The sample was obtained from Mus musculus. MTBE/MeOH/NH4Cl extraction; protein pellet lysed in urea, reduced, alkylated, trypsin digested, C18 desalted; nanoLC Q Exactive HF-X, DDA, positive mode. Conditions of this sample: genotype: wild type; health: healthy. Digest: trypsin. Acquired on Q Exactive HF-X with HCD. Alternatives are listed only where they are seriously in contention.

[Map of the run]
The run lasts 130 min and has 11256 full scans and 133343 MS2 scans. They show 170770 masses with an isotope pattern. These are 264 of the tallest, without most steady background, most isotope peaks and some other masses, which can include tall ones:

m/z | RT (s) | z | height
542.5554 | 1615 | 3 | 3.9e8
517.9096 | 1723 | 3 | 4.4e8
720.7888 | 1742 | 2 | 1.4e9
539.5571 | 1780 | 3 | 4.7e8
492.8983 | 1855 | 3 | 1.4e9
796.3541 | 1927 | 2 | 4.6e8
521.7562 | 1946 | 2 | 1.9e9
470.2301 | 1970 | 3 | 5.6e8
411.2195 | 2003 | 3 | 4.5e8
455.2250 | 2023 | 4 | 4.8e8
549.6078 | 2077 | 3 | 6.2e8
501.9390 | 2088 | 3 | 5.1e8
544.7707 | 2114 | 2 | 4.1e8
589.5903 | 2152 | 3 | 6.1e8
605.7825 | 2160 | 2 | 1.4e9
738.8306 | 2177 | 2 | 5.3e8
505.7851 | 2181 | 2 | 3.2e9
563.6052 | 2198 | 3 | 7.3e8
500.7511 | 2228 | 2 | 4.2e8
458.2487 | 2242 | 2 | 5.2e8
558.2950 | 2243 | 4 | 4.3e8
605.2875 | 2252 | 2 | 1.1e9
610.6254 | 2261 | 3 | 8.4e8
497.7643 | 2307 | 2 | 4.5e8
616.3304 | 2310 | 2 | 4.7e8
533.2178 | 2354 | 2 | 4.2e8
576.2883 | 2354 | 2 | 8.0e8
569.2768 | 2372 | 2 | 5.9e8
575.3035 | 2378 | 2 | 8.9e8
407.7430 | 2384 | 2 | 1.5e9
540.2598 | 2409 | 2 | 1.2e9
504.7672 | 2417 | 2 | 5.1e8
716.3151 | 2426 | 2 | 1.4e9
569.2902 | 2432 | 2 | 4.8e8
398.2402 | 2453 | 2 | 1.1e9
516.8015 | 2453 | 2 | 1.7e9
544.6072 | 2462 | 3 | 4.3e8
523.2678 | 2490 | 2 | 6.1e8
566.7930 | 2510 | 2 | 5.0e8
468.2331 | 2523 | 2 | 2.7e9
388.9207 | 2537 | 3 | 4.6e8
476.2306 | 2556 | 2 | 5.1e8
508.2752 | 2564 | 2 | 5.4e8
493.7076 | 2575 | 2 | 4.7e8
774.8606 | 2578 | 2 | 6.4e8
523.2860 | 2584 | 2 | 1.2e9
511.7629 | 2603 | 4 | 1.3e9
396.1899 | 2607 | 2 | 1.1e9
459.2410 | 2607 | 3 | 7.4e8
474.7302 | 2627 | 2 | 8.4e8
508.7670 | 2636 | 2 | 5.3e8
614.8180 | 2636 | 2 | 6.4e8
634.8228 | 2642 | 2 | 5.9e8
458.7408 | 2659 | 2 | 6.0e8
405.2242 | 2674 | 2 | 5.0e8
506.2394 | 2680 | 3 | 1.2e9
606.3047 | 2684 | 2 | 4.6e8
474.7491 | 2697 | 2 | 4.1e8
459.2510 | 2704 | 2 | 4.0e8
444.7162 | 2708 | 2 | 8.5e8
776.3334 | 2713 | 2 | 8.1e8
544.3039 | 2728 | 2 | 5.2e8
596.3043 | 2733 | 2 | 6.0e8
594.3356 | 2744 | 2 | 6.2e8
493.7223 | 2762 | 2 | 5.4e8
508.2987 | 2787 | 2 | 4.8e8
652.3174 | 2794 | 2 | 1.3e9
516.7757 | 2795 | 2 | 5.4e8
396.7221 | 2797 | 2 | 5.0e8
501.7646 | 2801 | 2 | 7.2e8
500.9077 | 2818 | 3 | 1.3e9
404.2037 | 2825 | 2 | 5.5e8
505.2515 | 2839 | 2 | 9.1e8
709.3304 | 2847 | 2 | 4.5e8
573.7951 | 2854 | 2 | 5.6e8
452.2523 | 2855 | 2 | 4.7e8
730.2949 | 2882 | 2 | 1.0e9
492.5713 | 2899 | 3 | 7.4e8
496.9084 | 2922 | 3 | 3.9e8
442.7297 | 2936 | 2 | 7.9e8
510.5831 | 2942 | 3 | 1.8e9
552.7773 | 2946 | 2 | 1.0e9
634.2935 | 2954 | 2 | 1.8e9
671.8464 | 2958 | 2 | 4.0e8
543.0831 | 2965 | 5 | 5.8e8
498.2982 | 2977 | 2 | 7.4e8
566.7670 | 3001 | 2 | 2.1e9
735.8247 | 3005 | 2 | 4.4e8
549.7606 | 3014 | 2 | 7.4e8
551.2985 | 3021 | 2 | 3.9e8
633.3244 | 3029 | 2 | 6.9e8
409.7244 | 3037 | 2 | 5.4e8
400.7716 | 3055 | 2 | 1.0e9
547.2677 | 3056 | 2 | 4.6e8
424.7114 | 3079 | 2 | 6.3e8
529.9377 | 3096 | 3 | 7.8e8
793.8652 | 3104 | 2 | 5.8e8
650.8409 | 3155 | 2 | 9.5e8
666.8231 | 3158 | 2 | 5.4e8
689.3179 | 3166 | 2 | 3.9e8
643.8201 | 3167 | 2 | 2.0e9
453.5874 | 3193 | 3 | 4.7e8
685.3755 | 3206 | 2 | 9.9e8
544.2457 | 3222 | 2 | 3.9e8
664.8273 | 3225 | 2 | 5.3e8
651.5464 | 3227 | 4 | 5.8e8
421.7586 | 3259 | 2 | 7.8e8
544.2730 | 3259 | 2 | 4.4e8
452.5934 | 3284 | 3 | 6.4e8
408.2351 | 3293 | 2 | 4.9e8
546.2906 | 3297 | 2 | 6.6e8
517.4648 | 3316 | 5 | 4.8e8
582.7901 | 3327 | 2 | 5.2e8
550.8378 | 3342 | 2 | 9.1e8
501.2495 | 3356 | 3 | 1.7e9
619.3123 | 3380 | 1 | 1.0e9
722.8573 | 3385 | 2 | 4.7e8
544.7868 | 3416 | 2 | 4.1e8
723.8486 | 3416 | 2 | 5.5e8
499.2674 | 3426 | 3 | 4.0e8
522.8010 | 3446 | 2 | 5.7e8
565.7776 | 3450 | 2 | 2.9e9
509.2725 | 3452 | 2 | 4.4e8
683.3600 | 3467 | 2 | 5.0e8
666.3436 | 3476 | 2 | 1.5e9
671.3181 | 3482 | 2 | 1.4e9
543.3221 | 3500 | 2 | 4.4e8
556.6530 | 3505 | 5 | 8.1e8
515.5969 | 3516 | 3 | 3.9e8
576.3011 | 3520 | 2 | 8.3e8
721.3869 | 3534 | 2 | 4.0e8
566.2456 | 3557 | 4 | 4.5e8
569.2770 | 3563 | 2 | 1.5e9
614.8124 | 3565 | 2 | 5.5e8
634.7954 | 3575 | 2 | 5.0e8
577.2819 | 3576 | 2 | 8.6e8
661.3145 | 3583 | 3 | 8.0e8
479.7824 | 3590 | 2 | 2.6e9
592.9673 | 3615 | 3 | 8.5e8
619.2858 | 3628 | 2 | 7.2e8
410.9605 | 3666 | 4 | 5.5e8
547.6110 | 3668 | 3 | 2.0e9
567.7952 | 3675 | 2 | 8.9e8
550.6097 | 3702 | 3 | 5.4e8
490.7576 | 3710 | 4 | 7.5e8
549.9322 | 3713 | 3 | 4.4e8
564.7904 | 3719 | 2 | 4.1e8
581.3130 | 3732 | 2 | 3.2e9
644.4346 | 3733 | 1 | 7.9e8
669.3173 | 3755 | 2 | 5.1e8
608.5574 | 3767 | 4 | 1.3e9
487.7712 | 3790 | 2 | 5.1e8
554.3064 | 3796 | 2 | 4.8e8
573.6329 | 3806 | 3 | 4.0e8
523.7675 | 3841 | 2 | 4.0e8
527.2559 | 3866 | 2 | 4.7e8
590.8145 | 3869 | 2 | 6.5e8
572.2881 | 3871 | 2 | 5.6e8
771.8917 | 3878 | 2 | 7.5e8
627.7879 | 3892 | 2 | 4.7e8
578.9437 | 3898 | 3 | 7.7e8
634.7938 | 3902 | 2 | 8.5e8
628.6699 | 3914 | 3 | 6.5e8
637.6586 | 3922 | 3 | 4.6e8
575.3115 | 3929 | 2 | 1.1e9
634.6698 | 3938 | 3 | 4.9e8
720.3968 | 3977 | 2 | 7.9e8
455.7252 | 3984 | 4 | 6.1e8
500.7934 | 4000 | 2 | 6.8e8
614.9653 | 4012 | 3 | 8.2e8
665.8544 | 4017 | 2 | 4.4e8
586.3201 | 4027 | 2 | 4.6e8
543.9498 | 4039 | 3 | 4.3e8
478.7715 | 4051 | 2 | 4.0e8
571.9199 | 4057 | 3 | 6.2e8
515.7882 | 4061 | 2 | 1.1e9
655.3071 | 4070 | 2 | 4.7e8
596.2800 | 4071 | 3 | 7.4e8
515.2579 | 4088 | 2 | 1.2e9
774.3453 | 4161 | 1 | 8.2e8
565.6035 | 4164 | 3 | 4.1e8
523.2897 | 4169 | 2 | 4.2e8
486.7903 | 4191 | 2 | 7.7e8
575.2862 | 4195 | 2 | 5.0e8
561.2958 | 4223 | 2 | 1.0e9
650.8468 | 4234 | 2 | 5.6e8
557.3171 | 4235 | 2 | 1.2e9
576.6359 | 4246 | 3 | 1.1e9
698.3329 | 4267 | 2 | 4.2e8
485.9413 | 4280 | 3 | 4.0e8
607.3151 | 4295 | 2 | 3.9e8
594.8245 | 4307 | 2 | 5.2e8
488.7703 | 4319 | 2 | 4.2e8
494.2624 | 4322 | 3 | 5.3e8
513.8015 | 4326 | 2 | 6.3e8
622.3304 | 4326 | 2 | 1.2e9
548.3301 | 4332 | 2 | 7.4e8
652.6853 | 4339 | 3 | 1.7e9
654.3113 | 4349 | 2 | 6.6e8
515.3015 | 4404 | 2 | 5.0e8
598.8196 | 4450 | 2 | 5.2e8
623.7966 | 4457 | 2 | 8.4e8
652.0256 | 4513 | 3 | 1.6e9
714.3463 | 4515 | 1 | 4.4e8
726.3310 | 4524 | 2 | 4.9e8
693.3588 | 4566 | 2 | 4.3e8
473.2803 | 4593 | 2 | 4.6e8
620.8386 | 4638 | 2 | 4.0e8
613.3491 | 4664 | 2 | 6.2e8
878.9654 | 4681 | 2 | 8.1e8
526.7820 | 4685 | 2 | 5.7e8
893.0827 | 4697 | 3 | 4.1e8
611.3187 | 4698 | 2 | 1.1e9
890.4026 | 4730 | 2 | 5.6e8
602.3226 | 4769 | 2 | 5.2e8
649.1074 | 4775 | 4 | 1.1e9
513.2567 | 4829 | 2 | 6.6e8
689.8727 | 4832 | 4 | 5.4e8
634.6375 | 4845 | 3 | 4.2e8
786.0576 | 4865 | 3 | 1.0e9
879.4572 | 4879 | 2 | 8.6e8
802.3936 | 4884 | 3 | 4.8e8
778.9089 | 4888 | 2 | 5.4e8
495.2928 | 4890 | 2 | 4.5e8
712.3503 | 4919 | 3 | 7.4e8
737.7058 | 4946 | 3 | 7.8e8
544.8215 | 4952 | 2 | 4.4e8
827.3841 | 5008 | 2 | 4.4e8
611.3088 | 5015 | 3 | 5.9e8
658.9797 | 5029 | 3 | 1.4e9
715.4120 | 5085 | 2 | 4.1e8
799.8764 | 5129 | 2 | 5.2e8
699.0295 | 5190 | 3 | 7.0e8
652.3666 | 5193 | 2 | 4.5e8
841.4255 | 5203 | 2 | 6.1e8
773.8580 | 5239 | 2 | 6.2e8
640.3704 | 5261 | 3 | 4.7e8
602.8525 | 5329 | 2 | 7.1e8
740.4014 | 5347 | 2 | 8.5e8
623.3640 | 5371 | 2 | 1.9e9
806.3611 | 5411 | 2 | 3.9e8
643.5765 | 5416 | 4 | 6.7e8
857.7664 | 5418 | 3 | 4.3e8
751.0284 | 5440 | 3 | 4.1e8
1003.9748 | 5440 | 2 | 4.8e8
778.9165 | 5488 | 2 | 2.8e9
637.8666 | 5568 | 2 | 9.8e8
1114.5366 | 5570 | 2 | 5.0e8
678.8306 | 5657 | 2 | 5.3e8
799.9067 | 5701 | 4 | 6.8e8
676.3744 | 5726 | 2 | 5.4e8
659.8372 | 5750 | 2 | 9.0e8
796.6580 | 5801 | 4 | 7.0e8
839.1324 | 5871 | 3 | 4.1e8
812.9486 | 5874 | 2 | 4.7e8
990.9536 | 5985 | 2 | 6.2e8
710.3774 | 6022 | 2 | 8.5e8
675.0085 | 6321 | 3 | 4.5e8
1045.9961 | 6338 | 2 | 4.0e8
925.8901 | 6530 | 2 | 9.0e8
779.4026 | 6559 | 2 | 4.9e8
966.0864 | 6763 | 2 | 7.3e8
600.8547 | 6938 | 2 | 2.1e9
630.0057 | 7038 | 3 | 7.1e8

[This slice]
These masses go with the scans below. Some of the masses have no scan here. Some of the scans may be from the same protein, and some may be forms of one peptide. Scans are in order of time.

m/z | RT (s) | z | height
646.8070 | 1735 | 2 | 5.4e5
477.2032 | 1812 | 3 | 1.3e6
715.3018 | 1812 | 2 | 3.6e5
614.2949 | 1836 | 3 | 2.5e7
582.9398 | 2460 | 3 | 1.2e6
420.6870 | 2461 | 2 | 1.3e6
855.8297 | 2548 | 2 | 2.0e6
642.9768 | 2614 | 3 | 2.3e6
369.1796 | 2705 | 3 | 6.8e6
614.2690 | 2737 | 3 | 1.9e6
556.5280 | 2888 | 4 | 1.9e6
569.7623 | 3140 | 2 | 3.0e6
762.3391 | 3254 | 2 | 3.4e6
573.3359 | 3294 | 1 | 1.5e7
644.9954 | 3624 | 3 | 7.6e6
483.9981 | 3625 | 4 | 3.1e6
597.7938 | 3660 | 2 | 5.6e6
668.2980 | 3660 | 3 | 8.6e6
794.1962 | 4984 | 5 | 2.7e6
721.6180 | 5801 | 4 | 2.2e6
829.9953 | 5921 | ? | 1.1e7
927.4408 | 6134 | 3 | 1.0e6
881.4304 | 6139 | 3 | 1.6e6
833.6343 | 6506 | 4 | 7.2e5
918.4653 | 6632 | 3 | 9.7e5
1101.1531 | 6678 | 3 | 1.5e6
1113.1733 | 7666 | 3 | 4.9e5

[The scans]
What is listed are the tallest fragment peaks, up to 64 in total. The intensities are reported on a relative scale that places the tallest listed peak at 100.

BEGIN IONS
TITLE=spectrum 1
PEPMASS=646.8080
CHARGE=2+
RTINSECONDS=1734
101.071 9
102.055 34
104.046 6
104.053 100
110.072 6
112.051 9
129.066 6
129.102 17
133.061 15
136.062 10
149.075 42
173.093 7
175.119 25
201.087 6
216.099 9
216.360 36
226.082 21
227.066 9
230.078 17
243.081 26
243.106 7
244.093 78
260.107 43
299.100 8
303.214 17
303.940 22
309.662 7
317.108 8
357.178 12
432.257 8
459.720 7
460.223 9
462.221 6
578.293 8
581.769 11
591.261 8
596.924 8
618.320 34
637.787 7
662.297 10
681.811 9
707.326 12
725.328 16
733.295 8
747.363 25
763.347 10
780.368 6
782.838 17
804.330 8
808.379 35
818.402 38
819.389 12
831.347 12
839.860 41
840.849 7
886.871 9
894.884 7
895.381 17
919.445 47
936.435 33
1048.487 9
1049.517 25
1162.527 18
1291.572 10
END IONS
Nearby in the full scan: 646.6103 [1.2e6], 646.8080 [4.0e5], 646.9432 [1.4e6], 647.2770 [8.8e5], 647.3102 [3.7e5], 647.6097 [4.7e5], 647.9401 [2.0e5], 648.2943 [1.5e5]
Fragment matches: 101.071: Imm-Q; 102.055: Imm-E; 175.119: y1; 216.099: a2; 226.082: b2-H2O; 227.066: b2-NH3; 244.093: b2; 357.178: b3; 459.720: y8-H2O++; 460.223: y4-NH3; 578.293: y5; 707.326: y6; 808.379: y7; 936.435: y8; 1049.517: y9
Leading candidate: DQIQTETSSQR [confident]
Looks chimeric with: MQNDSAENETAEGEEKR (3+, m/z 646.61): 260.107: b2; 303.214: y2; 432.257: y3; 618.320: y5; 747.363: y6; 818.402: y7; 919.445: y8; 1048.487: y9; 1162.527: y10; 1291.572: y11

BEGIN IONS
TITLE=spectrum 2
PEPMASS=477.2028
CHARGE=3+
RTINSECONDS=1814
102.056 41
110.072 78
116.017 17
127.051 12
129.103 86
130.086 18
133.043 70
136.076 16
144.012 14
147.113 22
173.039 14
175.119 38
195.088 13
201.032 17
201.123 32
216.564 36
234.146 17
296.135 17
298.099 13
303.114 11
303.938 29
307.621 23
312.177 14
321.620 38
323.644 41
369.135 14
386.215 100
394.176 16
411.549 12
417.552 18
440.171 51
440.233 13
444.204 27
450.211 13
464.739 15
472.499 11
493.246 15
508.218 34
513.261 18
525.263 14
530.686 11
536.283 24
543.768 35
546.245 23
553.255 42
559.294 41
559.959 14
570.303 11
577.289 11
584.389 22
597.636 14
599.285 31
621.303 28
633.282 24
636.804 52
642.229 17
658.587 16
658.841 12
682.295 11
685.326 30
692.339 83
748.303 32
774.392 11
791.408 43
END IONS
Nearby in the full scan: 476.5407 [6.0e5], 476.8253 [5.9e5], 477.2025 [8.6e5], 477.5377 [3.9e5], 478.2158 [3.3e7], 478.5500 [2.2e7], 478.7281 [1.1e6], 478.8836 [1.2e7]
Fragment matches: 102.056: Imm-E; 110.072: Imm-H; 133.043: Imm-C(cam); 175.119: y1; 298.099: b2; 303.114: internal C(+57.02)AA; 369.135: b3; 386.215: y3; 440.171: b4; 525.263: a5; 546.245: y4; 553.255: b5; 633.282: y5; 682.295: b6; 748.303: y6
Leading candidate: HC(+57.02)AALEDSC(+57.02)PNR [confident]

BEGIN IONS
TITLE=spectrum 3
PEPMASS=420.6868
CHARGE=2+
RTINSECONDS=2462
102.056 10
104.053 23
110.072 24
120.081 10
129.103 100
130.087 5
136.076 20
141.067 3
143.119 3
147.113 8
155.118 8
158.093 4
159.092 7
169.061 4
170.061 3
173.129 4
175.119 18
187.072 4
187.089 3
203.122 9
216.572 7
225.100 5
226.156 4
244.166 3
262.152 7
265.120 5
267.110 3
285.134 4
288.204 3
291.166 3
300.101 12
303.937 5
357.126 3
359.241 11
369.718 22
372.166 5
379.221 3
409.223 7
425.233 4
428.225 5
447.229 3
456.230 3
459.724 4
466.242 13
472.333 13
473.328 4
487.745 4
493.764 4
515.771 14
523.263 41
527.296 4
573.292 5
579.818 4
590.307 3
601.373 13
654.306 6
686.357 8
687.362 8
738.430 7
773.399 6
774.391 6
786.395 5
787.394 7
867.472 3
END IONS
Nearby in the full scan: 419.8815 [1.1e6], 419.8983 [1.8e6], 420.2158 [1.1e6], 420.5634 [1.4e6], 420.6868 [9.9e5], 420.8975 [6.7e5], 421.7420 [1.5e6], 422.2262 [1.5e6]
Fragment matches: 102.056: a1; 104.053: Imm-M; 120.081: Imm-F; 158.093: y1-NH3; 169.061: b2-H2O; 175.119: y1; 187.072: b2; 262.152: y2; 300.101: b3-H2O; 357.126: b4-H2O; 409.223: y3; 466.242: y4; 523.263: y5; 654.306: y6
Leading candidate: EGMGGFSR [confident]

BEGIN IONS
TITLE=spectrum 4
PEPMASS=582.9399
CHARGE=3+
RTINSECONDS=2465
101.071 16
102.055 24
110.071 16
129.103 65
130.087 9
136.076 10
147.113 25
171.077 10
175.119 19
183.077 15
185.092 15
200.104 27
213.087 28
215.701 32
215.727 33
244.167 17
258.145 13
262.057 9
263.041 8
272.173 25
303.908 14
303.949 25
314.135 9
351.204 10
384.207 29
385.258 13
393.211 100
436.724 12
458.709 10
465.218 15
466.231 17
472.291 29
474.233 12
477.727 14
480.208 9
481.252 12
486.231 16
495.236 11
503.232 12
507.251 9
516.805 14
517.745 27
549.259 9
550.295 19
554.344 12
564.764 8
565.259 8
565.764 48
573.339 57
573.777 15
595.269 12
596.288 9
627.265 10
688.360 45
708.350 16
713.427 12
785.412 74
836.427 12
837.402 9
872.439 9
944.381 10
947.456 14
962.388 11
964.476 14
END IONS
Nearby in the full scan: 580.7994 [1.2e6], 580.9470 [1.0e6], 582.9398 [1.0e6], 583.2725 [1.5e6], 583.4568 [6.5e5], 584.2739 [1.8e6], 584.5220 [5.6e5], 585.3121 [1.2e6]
Fragment matches: 102.055: a1; 175.119: y1; 185.092: b3-H2O++; 258.145: b2; 272.173: y2; 314.135: b5-H2O++; 384.207: y7-H2O++; 385.258: y3; 393.211: y7++; 436.724: y8++; 472.291: y4; 573.339: y5; 627.265: b5-H2O; 688.360: y6; 785.412: y7; 872.439: y8; 944.381: b8-H2O; 962.388: b8
Leading candidate: EKEEEETSPDTSIPR [confident]

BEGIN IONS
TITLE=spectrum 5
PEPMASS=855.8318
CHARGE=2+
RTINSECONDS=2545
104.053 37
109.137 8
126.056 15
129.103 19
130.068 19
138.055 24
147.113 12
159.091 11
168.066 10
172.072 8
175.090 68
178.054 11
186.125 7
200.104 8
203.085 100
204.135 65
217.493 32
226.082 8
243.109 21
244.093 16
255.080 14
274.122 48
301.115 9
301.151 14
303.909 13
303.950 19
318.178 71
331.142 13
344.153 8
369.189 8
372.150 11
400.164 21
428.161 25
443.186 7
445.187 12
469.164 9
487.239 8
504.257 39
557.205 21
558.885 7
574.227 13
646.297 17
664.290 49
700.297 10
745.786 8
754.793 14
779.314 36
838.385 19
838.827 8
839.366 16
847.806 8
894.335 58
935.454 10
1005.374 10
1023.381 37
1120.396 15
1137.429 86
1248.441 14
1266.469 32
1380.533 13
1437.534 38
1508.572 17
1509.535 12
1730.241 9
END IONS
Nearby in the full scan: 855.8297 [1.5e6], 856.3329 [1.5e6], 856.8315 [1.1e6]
Fragment matches: 104.053: Imm-M; 129.103: y1-H2O; 147.113: y1; 159.091: Imm-W; 172.072: internal GN; 175.090: a2; 186.125: y2-H2O; 200.104: internal AAG; 203.085: b2; 204.135: y2; 226.082: internal NE-H2O; 243.109: internal AGN; 244.093: internal NE; 274.122: b3; 301.115: internal GNE; 301.151: y3-NH3; 318.178: y3; 331.142: b4; 372.150: internal AGNE; 428.161: b5-NH3; 445.187: b5; 504.257: y4; 557.205: b6-NH3; 574.227: b6; 664.290: y5; 745.786: y13-H2O++; 754.793: y13++; 779.314: y6; 894.335: y7; 1005.374: y8-H2O; 1023.381: y8; 1120.396: y9-NH3; 1137.429: y9; 1266.469: y10; 1437.534: y12; 1508.572: y13
Leading candidate: MAAGNENEDDC(+57.02)WNGK [confident]

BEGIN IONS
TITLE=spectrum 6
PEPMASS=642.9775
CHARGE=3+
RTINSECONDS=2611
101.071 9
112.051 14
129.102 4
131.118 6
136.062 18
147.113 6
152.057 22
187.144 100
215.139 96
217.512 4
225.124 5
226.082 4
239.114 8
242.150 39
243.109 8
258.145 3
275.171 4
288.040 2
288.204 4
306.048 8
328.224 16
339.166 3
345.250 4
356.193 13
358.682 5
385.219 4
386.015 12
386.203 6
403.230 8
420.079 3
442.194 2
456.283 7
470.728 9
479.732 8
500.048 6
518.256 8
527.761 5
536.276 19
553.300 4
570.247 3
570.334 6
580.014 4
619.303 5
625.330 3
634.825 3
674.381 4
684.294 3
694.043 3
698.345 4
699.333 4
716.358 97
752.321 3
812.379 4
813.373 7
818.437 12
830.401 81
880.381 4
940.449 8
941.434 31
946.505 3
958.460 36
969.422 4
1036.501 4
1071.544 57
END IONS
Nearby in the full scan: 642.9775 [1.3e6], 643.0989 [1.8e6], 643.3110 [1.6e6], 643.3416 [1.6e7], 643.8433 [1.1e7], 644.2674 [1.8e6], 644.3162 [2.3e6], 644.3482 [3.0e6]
Fragment matches: 101.071: Imm-Q; 239.114: b2; 288.204: y2; 674.381: y6; 752.321: b7; 818.437: y8; 880.381: b8; 946.505: y9
Leading candidate: THPGETEQTQGSGSELLR [probable]
Looks chimeric with: TIIQNPTDQQK (2+, m/z 643.34): 147.113: y1; 215.139: b2; 275.171: y2; 328.224: b3; 403.230: y3; 456.283: b4; 518.256: y4; 619.303: y5; 716.358: y6; 830.401: y7; 958.460: y8; 1071.544: y9

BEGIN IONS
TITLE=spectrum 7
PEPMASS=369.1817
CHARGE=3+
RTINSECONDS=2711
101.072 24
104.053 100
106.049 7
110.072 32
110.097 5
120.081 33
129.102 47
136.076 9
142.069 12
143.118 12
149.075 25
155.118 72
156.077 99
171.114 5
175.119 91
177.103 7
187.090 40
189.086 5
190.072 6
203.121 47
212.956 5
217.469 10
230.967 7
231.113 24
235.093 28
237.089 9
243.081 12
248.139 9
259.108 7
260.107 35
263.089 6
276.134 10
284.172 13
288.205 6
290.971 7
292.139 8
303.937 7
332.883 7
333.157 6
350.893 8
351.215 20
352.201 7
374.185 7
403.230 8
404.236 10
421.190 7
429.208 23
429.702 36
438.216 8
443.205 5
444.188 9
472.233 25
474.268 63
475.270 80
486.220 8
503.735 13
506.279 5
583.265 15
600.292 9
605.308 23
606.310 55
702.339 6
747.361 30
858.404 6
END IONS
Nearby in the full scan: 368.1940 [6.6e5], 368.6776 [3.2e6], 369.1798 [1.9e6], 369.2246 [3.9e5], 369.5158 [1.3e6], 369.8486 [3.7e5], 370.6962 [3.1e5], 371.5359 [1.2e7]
Fragment matches: 101.072: Imm-Q; 104.053: Imm-M; 110.072: Imm-H; 120.081: Imm-F; 156.077: y1; 203.121: a2; 231.113: b2; 284.172: y2; 292.139: y5-NH3++; 333.157: internal FQG; 374.185: y6++; 429.702: y7-NH3++; 438.216: y7++; 472.233: y4; 503.735: y8++; 583.265: y5-NH3; 600.292: y5; 747.361: y6
Leading candidate: VMQFQGMKH [confident]

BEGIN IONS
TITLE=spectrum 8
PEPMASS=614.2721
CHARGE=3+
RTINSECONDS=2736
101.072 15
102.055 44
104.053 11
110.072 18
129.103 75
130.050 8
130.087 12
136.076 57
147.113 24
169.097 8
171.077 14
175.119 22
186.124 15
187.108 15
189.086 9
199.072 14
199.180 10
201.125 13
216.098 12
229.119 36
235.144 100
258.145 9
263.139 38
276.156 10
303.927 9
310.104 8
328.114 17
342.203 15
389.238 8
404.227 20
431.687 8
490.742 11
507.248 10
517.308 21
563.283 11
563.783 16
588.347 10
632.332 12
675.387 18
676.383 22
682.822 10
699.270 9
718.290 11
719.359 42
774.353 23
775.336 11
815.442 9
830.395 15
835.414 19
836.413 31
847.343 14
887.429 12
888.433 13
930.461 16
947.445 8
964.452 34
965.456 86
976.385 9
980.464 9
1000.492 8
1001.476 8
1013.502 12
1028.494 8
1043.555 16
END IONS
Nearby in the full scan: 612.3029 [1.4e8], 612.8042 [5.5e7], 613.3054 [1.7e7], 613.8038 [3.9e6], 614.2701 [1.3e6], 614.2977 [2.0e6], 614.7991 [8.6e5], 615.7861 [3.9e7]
Fragment matches: 101.072: Imm-Q; 102.055: a1; 104.053: Imm-M; 129.103: y1-H2O; 130.087: y1-NH3; 147.113: y1; 189.086: a2; 199.072: b2-H2O; 258.145: y2-H2O; 276.156: y2; 328.114: b3-H2O; 389.238: y3; 632.332: y5; 682.822: y11++; 718.290: b6-H2O; 719.359: y6; 830.395: y7-NH3; 847.343: b7-H2O; 976.385: b8-H2O
Leading candidate: ESEMKMEEQSDQLEK [confident]

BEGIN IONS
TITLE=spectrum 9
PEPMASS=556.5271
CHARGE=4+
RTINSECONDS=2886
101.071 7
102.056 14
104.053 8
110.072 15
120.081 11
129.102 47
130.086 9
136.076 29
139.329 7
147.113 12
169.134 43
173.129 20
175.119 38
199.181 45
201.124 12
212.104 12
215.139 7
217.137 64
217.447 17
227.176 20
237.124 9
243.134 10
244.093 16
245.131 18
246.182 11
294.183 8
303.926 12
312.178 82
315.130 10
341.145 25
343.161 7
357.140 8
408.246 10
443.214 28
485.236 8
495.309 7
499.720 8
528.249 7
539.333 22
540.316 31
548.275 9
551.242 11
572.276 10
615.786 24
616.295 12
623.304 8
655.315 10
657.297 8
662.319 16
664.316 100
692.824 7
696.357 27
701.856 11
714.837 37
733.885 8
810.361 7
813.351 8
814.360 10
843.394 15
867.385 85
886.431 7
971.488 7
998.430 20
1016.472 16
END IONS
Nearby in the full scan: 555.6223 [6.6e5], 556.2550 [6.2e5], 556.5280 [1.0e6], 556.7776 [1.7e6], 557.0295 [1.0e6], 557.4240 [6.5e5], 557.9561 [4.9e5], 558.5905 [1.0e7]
Fragment matches: 102.056: Imm-E; 110.072: Imm-H; 175.119: y1; 199.181: a2; 227.176: b2; 312.178: y2; 341.145: internal EPN; 343.161: internal NEV; 357.140: internal PSGD; 443.214: y12+++; 485.236: internal PSGDK; 528.249: y4; 572.276: y10++; 615.786: y11++; 623.304: y17+++; 655.315: y12-H2O++; 657.297: y5; 664.316: y12++; 696.357: b6; 714.837: y13++; 843.394: y7; 971.488: y8; 1016.472: b19-NH3++
Leading candidate: IIEPNEVTPSGDKSVETDHR [confident]

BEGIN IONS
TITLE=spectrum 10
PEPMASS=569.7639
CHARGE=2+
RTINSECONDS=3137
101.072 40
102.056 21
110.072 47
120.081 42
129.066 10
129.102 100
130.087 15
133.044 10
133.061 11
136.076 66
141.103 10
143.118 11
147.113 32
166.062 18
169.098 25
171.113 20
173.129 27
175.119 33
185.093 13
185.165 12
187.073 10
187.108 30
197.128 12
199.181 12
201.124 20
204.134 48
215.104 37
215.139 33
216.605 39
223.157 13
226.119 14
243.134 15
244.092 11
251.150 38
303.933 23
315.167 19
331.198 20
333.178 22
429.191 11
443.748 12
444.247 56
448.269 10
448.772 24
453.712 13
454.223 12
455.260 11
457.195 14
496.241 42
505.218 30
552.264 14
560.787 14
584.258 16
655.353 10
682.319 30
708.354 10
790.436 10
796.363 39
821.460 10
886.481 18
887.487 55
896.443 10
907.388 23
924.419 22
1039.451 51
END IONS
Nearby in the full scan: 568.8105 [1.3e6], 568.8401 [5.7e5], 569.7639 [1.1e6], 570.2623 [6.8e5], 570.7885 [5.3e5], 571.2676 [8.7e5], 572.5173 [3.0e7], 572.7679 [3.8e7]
Fragment matches: 101.072: Imm-Q; 102.056: Imm-E; 129.102: y1-H2O; 130.087: y1-NH3; 136.076: Imm-Y; 147.113: y1; 187.108: a2; 204.134: y2; 215.104: b2; 315.167: a3; 333.178: y3; 429.191: internal QNW; 453.712: y7-H2O++; 496.241: y4; 682.319: y5; 796.363: y6; 907.388: y7-NH3; 924.419: y7; 1039.451: y8
Leading candidate: VDQNWYEGK [confident]

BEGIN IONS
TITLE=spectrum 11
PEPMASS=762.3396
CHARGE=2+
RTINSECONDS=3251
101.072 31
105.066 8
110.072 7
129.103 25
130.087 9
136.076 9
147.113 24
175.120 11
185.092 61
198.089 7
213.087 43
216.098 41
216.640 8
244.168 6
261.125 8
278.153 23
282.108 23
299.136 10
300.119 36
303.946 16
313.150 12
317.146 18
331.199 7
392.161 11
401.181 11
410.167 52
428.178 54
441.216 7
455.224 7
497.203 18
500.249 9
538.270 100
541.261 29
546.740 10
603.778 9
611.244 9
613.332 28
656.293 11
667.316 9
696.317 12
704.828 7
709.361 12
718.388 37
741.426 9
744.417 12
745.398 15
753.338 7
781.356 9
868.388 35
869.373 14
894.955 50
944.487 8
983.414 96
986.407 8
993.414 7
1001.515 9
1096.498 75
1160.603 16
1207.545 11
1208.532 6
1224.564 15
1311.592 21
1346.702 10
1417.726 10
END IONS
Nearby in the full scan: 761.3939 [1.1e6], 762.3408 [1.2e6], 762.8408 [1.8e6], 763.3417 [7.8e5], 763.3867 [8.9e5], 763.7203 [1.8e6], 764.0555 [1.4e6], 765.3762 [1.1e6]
Fragment matches: 101.072: Imm-Q; 129.103: y1-H2O; 130.087: y1-NH3; 136.076: Imm-Y; 147.113: y1; 185.092: a2; 198.089: internal SQ-H2O; 213.087: b2; 216.098: internal SQ; 261.125: y2-NH3; 278.153: y2; 282.108: b3-H2O; 300.119: b3; 313.150: internal PSQ; 410.167: b4-H2O; 428.178: b4; 441.216: y3; 538.270: y4; 541.261: b5; 603.778: y10-H2O++; 656.293: b6; 667.316: y5; 696.317: y12-NH3++; 704.828: y12++; 753.338: prec-H2O++; 781.356: y6; 868.388: y7; 983.414: y8; 986.407: b9; 1096.498: y9; 1224.564: y10; 1311.592: y11
Leading candidate: DPSQIDSNEPYMK [confident]

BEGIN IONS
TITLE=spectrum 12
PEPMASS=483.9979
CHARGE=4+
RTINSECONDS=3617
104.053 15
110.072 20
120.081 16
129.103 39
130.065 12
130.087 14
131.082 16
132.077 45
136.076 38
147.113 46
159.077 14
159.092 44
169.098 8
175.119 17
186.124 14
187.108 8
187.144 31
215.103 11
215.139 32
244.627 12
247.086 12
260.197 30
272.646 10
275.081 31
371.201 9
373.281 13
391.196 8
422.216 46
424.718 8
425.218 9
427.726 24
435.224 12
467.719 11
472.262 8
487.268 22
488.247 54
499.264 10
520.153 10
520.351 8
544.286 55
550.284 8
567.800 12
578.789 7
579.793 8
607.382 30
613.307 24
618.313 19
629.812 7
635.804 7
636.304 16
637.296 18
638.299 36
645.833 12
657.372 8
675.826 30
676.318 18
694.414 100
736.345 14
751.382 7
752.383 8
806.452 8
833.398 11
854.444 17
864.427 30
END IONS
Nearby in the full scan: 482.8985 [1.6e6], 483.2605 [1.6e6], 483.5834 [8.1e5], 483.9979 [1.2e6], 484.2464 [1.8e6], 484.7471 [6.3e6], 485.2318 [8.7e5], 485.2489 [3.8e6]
Fragment matches: 136.076: Imm-Y; 159.092: Imm-W; 175.119: y1; 272.646: y5++; 371.201: b3; 391.196: b6-H2O++; 499.264: b4; 544.286: y5; 567.800: y10++; 613.307: b5; 657.372: y6
Leading candidate: RVDQNWYEGKIPGTNR [probable]
Looks chimeric with: NC(+57.02)SSFLIK (2+, m/z 484.75): 147.113: y1; 260.197: y2; 275.081: b2; 373.281: y3; 520.351: y4; 607.382: y5; 694.414: y6; 854.444: y7

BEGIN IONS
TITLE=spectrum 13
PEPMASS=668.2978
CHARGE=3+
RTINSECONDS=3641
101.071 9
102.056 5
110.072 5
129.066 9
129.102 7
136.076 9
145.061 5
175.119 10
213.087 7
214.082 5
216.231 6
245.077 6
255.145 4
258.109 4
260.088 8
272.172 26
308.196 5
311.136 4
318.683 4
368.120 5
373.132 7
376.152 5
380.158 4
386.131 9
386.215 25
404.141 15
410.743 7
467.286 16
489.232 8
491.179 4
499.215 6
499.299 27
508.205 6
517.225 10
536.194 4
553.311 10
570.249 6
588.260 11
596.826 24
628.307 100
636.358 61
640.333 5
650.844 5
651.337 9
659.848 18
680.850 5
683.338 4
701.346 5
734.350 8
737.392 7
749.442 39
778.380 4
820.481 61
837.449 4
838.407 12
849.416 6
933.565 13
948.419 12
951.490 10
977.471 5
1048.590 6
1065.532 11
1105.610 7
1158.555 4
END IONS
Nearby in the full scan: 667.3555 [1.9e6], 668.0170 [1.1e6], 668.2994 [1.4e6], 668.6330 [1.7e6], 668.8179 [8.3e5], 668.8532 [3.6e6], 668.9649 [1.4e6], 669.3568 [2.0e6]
Fragment matches: 101.071: a2; 102.056: Imm-E; 110.072: Imm-H; 129.066: b2; 136.076: Imm-Y; 175.119: y1; 258.109: b3; 308.196: internal PPL; 373.132: b4; 376.152: internal DYP; 491.179: internal DYPD; 508.205: a5; 536.194: b5; 628.307: y11++; 734.350: y13++; 948.419: y8; 1158.555: y10
Leading candidate: GAEDYPDPPLPHSYSSDR [probable]

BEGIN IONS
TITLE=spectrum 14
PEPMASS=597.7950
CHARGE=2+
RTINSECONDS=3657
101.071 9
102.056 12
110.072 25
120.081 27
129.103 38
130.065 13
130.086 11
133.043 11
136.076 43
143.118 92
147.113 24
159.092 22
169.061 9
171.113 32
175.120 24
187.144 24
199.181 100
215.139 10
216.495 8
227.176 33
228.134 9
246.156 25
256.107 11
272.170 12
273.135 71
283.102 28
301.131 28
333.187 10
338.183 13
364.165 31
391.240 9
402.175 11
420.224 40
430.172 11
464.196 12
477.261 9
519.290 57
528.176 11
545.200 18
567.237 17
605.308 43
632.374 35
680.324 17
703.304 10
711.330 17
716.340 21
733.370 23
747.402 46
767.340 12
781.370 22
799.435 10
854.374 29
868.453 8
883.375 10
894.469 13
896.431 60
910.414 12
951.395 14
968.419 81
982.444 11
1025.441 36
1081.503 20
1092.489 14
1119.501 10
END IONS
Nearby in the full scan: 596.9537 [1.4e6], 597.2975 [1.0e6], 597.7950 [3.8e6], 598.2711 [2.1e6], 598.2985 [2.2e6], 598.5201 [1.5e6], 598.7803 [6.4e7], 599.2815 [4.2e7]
Fragment matches: 129.103: y1-H2O; 130.086: y1-NH3; 133.043: Imm-C(cam); 147.113: y1; 199.181: a2; 227.176: b2; 391.240: y3; 767.340: y6; 854.374: y7; 951.395: y8-NH3; 968.419: y8; 1081.503: y9
Leading candidate: ILNSC(+57.02)TDLMK [probable]
Looks chimeric with: EGNFDIVSGTR (2+, m/z 597.79): 175.120: y1; 333.187: y3; 420.224: y4; 519.290: y5; 632.374: y6; 747.402: y7; 894.469: y8

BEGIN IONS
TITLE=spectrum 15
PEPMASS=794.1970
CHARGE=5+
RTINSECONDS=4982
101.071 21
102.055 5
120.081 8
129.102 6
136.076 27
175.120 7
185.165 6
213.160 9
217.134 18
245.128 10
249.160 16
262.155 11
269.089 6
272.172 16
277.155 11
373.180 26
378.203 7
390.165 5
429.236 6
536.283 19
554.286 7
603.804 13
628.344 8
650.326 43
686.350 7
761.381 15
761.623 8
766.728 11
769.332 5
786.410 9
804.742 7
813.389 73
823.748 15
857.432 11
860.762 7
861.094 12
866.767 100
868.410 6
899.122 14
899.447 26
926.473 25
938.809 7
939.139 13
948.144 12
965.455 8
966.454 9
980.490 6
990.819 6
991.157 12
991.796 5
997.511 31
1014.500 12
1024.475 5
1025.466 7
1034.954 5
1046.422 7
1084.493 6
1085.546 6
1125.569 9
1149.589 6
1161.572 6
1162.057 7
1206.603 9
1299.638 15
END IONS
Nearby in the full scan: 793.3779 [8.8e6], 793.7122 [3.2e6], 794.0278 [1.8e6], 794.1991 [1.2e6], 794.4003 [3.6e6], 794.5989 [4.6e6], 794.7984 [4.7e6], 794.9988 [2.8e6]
Fragment matches: 101.071: Imm-Q; 102.055: Imm-E; 120.081: Imm-F; 136.076: Imm-Y; 175.120: y1; 217.134: internal PF-CO; 245.128: internal PF; 249.160: a2; 272.172: y2; 277.155: b2; 378.203: b3; 536.283: y4; 554.286: y9-H2O++; 650.326: y5; 686.350: b18+++; 761.381: b7-H2O; 766.728: b20+++; 804.742: b22+++; 813.389: y6; 823.748: b23+++; 866.767: b24+++; 899.122: b25+++; 926.473: y7; 948.144: b26+++; 980.490: y8-NH3; 990.819: b27+++; 991.157: b27+++ isotope; 997.511: y8; 1014.500: b28+++; 1085.546: b19++; 1125.569: y9; 1149.589: b20++; 1206.603: b22++; 1299.638: b24++
Leading candidate: IYTLSSNKPQRPGFSHENIQGGGEPFQALYNYTPR [confident]

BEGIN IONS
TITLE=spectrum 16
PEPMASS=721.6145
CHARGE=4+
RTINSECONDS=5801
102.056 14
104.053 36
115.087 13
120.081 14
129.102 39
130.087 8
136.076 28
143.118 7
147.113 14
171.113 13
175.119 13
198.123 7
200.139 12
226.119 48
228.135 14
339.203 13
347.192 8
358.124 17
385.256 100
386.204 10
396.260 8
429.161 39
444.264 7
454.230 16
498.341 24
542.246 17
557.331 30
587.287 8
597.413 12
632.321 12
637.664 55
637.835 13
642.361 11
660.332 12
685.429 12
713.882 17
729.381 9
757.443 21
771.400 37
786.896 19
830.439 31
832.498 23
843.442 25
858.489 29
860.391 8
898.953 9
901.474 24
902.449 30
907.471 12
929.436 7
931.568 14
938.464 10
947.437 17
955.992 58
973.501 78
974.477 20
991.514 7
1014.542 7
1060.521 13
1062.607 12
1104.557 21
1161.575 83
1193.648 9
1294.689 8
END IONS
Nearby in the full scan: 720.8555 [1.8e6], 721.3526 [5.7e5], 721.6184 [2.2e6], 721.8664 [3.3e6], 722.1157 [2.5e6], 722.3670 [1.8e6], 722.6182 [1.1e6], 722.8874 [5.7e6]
Fragment matches: 102.056: Imm-E; 104.053: Imm-M; 120.081: Imm-F; 129.102: y1-H2O; 130.087: y1-NH3; 136.076: Imm-Y; 147.113: y1; 339.203: b4-NH3; 347.192: y3; 386.204: b8++; 454.230: internal PQID; 557.331: y5; 637.664: y16+++; 642.361: b7; 685.429: y6; 729.381: y12++; 771.400: b8; 786.896: y13++; 832.498: y7; 843.442: y14++; 898.953: y15-NH3++; 902.449: b9; 907.471: y15++; 931.568: y8; 955.992: y16++; 991.514: y17++; 1062.607: y9; 1193.648: y10; 1294.689: y11
Leading candidate: LKGGTNAEMAPQIDYTMMVFKPIAEK [confident]

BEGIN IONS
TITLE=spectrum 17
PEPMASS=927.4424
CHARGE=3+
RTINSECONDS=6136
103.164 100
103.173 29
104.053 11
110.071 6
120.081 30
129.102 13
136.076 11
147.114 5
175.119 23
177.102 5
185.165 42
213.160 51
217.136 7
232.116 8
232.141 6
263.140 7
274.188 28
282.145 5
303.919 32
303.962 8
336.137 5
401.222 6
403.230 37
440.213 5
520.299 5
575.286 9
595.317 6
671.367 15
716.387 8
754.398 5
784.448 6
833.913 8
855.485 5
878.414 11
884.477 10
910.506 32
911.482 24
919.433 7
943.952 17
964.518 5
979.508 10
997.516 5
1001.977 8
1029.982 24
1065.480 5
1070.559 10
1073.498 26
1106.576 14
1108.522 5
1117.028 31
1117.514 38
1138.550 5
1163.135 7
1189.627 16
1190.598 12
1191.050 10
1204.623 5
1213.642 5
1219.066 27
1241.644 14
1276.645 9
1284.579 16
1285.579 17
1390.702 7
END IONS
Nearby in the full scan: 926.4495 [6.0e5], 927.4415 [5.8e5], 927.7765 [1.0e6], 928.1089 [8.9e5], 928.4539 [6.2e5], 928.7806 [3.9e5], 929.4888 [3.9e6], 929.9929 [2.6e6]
Fragment matches: 104.053: Imm-M; 120.081: Imm-F; 129.102: y1-H2O; 136.076: Imm-Y; 147.114: y1; 185.165: a2; 213.160: b2; 336.137: internal MGF; 401.222: b4; 575.286: y5; 595.317: y10++; 833.913: y14++; 943.952: y16++; 979.508: y8; 1029.982: y18++; 1073.498: y19++; 1108.522: y20-NH3++; 1117.028: y20++; 1189.627: y10; 1219.066: y22++; 1284.579: y23++; 1390.702: y12
Leading candidate: VLMGFSSGDGYFENSPLTFRPAMEK [confident]

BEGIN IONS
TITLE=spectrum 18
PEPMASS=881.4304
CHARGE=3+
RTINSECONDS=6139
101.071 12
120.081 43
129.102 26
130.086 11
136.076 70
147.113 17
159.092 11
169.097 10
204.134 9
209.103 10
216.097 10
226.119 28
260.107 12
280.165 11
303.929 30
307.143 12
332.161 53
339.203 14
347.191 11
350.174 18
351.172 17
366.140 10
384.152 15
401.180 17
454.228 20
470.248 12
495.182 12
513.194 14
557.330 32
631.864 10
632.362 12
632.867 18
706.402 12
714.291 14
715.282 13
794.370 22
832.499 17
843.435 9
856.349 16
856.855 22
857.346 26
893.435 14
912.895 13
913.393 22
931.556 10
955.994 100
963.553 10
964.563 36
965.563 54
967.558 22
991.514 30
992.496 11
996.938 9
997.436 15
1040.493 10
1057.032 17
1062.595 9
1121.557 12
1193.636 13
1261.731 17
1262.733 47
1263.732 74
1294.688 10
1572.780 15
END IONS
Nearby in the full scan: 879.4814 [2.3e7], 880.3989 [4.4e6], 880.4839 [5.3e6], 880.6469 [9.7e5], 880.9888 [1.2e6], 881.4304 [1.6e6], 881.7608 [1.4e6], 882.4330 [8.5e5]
Compared with scan 16, this peptide measures about 241.16 Da lighter. Recurring here: that scan's y7, y8, y9, y10, y11, y14++, y16++ and y17++.
Fragment matches: 101.071: Imm-Q; 120.081: Imm-F; 129.102: y1-H2O; 130.086: y1-NH3; 136.076: Imm-Y; 147.113: y1; 216.097: b3; 339.203: internal PQI; 347.191: y3; 384.152: b5-NH3; 401.180: b5; 454.228: internal PQID; 513.194: b6-NH3; 557.330: y5; 714.291: b8-H2O; 715.282: b8-NH3; 832.499: y7; 843.435: y14++; 931.556: y8; 955.994: y16++; 991.514: y17++; 1057.032: y18++; 1062.595: y9; 1121.557: y19++; 1193.636: y10; 1294.688: y11; 1572.780: y13
Leading candidate: GGTNAEMAPQIDYTMMVFKPIAEK [confident]

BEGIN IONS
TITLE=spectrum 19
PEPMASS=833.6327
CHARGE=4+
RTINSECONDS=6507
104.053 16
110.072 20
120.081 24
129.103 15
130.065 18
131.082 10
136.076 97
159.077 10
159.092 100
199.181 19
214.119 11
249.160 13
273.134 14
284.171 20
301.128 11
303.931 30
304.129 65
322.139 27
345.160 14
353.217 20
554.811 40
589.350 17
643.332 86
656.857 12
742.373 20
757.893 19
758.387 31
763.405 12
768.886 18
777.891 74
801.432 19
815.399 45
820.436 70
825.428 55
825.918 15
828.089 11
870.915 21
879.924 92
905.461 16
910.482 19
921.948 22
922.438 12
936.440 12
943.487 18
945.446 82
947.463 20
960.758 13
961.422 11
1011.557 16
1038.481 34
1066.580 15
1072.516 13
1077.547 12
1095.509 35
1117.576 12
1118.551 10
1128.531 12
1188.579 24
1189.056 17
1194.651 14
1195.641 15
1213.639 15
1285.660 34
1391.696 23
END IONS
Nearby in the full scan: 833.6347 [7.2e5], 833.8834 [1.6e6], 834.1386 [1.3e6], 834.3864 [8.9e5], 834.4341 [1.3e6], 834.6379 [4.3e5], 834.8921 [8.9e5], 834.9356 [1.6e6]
Fragment matches: 104.053: Imm-M; 110.072: Imm-H; 129.103: y1-H2O; 131.082: a2; 136.076: Imm-Y; 159.077: b2; 159.092: Imm-W; 214.119: internal VN; 273.134: internal NW-CO; 284.171: y2; 301.128: internal NW; 304.129: b3-H2O; 322.139: b3; 656.857: y11++; 757.893: y13++; 815.399: y14++; 870.915: y15-H2O++; 879.924: y15++; 936.440: y16-H2O++; 945.446: y16++; 1038.481: y17++; 1066.580: y9-H2O; 1095.509: y18++; 1213.639: y10
Leading candidate: GTYLGDWYSVNWMEDSDVEDLTKETLHK [probable]

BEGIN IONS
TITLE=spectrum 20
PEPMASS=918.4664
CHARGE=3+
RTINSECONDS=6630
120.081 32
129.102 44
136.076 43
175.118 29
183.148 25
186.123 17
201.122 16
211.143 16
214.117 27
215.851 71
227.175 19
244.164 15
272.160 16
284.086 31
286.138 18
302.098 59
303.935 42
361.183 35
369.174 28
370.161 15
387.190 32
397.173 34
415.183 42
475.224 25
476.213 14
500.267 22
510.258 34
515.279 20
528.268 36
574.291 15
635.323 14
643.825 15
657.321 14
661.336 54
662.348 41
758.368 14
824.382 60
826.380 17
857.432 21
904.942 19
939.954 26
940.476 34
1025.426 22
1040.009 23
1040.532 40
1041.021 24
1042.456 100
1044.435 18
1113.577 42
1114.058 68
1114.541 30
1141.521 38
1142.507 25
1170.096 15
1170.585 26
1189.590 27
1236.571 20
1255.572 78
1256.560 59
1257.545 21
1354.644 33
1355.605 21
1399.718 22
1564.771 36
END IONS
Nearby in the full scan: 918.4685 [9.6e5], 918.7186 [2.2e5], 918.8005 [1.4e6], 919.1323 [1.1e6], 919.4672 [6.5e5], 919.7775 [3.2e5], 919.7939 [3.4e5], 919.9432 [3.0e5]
Fragment matches: 120.081: Imm-F; 136.076: Imm-Y; 175.118: y1; 183.148: internal PI-CO; 186.123: internal VN-CO; 201.122: internal TV; 211.143: internal PI; 214.117: internal VN; 227.175: internal LL; 272.160: internal TVA; 284.086: b3-H2O; 286.138: internal GDL; 302.098: b3; 361.183: y3; 397.173: b4-H2O; 415.183: b4; 475.224: y4; 500.267: a5; 510.258: b5-H2O; 528.268: b5; 574.291: y5; 635.323: b12-NH3++; 643.825: b12++; 657.321: b6-H2O; 661.336: y6; 758.368: b7-H2O; 824.382: y7; 857.432: b8-H2O; 939.954: y16++; 1025.426: y8-NH3; 1040.009: y18++; 1042.456: y8; 1113.577: y19++; 1141.521: y9; 1170.096: y20++; 1189.590: b11; 1255.572: y10; 1354.644: y11; 1564.771: y13
Leading candidate: EGDLLFTVAKDPIVNVW(+31.99)YSVNGER [probable]

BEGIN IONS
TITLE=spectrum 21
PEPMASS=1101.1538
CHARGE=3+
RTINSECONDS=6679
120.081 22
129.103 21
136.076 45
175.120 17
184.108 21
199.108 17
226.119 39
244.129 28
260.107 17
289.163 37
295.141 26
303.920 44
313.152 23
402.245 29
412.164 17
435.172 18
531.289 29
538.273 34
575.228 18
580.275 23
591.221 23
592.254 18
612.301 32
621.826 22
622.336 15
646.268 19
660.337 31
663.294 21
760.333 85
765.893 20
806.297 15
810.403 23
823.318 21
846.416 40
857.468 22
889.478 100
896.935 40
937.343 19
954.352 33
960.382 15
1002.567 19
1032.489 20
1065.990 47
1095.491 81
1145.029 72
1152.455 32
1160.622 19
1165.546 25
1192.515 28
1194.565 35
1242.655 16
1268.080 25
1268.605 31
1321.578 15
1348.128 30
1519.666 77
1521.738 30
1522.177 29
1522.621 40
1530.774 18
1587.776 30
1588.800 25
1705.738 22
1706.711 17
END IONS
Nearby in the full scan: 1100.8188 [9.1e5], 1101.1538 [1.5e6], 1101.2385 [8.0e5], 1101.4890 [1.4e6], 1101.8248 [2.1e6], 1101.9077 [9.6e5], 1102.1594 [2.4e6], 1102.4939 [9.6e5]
Fragment matches: 120.081: Imm-F; 129.103: y1-H2O; 136.076: Imm-Y; 295.141: internal PSQ-H2O; 313.152: internal PSQ; 538.273: y4; 896.935: y15++; 1095.491: prec-NH3+++; 1145.029: y19++; 1194.565: y20++; 1268.080: y21++; 1348.128: y22++; 1522.177: y25++
Leading candidate: (-17.03)-QM(+15.99)GYQC(+57.02)FVSFFDLRDPSQIDSNEPYMK [probable]
Looks chimeric with: KLVETVAC(+57.02)GGNLLMNIGPTGDGTIPVIFEER (3+, m/z 1100.90): 175.120: y1; 580.275: y4; 889.478: y7; 1002.567: y8; 1242.655: b12; 1530.774: y14

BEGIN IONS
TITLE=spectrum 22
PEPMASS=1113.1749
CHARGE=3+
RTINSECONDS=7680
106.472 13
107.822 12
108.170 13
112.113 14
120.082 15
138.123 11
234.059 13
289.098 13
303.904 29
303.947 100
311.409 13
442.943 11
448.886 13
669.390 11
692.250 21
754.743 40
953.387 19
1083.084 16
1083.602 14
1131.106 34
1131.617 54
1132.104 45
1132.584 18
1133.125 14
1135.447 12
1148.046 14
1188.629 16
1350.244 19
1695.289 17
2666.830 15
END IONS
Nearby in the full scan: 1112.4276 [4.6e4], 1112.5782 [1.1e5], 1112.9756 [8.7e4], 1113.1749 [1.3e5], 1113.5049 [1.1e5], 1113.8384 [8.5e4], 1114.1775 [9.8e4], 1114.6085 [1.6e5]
Fragment matches: no assignments
Leading candidate: unknown

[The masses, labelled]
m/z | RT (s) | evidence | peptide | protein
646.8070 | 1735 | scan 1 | DQIQTETSSQR | Muc4
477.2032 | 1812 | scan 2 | HC(+57.02)AALEDSC(+57.02)PNR | Muc4
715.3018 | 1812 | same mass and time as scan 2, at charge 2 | HC(+57.02)AALEDSC(+57.02)PNR | Muc4
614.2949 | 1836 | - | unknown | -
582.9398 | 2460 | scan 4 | EKEEEETSPDTSIPR | Arhgef5
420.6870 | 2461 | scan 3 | EGMGGFSR | Arhgef5
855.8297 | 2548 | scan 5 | MAAGNENEDDC(+57.02)WNGK | Gpc4
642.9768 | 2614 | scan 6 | THPGETEQTQGSGSELLR | Arhgef5
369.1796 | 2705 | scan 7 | VMQFQGMKH | Lgmn
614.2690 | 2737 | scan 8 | ESEMKMEEQSDQLEK | Hip1r
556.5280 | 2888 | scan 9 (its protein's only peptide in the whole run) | IIEPNEVTPSGDKSVETDHR | Xpnpep1 (rests on one peptide)
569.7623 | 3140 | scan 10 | VDQNWYEGK | Sorbs2
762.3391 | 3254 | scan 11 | DPSQIDSNEPYMK | Eif3i
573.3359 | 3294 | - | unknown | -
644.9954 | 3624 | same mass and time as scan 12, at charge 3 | RVDQNWYEGKIPGTNR | Sorbs2
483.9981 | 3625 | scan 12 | RVDQNWYEGKIPGTNR | Sorbs2
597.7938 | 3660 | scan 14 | ILNSC(+57.02)TDLMK | Hip1r
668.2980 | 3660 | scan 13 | GAEDYPDPPLPHSYSSDR | Sorbs2
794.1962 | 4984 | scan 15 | IYTLSSNKPQRPGFSHENIQGGGEPFQALYNYTPR | Sorbs2
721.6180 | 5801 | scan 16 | LKGGTNAEMAPQIDYTMMVFKPIAEK | RtcA
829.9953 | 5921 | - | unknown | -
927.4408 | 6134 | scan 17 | VLMGFSSGDGYFENSPLTFRPAMEK | Muc4
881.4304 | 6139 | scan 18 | GGTNAEMAPQIDYTMMVFKPIAEK | RtcA
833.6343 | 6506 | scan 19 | GTYLGDWYSVNWMEDSDVEDLTKETLHK | Lgmn
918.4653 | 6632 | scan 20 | EGDLLFTVAKDPIVNVW(+31.99)YSVNGER | Eif3i
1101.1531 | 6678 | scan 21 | (-17.03)-QM(+15.99)GYQC(+57.02)FVSFFDLRDPSQIDSNEPYMK | Eif3i
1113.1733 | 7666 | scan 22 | unknown | -

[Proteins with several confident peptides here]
- Scans 1, 2 and 17: 3 peptides of Mucin-4 (Muc4, Q8JZM8). These scans cover residues 113-123, 2565-2589 and 3164-3175 of its 3470 residues.
- Scans 3, 4 and 6: 3 peptides of Rho guanine nucleotide exchange factor 5 (Arhgef5, E9Q7D5). These scans cover residues 162-176, 184-201 and 1062-1069 of its 1581 residues.
- Scans 7 and 19: 2 peptides of Legumain (Lgmn, O89017). These scans cover residues 228-255 and 282-290 of its 435 residues.
- Scans 8 and 14: 2 peptides of Huntingtin-interacting protein 1-related protein (Hip1r, Q9JKY5). These scans cover residues 502-516 and 823-832 of its 1068 residues.
- Scans 10, 12, 13 and 15: 4 peptides of Sorbin and SH3 domain-containing protein 2 (Sorbs2, Q3UTJ2). These scans cover residues 1050-1065 and 1083-1135 of its 1180 residues.
- Scans 11, 20 and 21: 3 peptides of Eukaryotic translation initiation factor 3 subunit I (Eif3i, Q9QZD9). These scans cover residues 21-44 and 115-141 of its 325 residues.
- Scans 16 and 18: 2 peptides of RNA 3'-terminal phosphate cyclase (RtcA, Q9D7H3). These scans cover residues 121-146 of its 366 residues.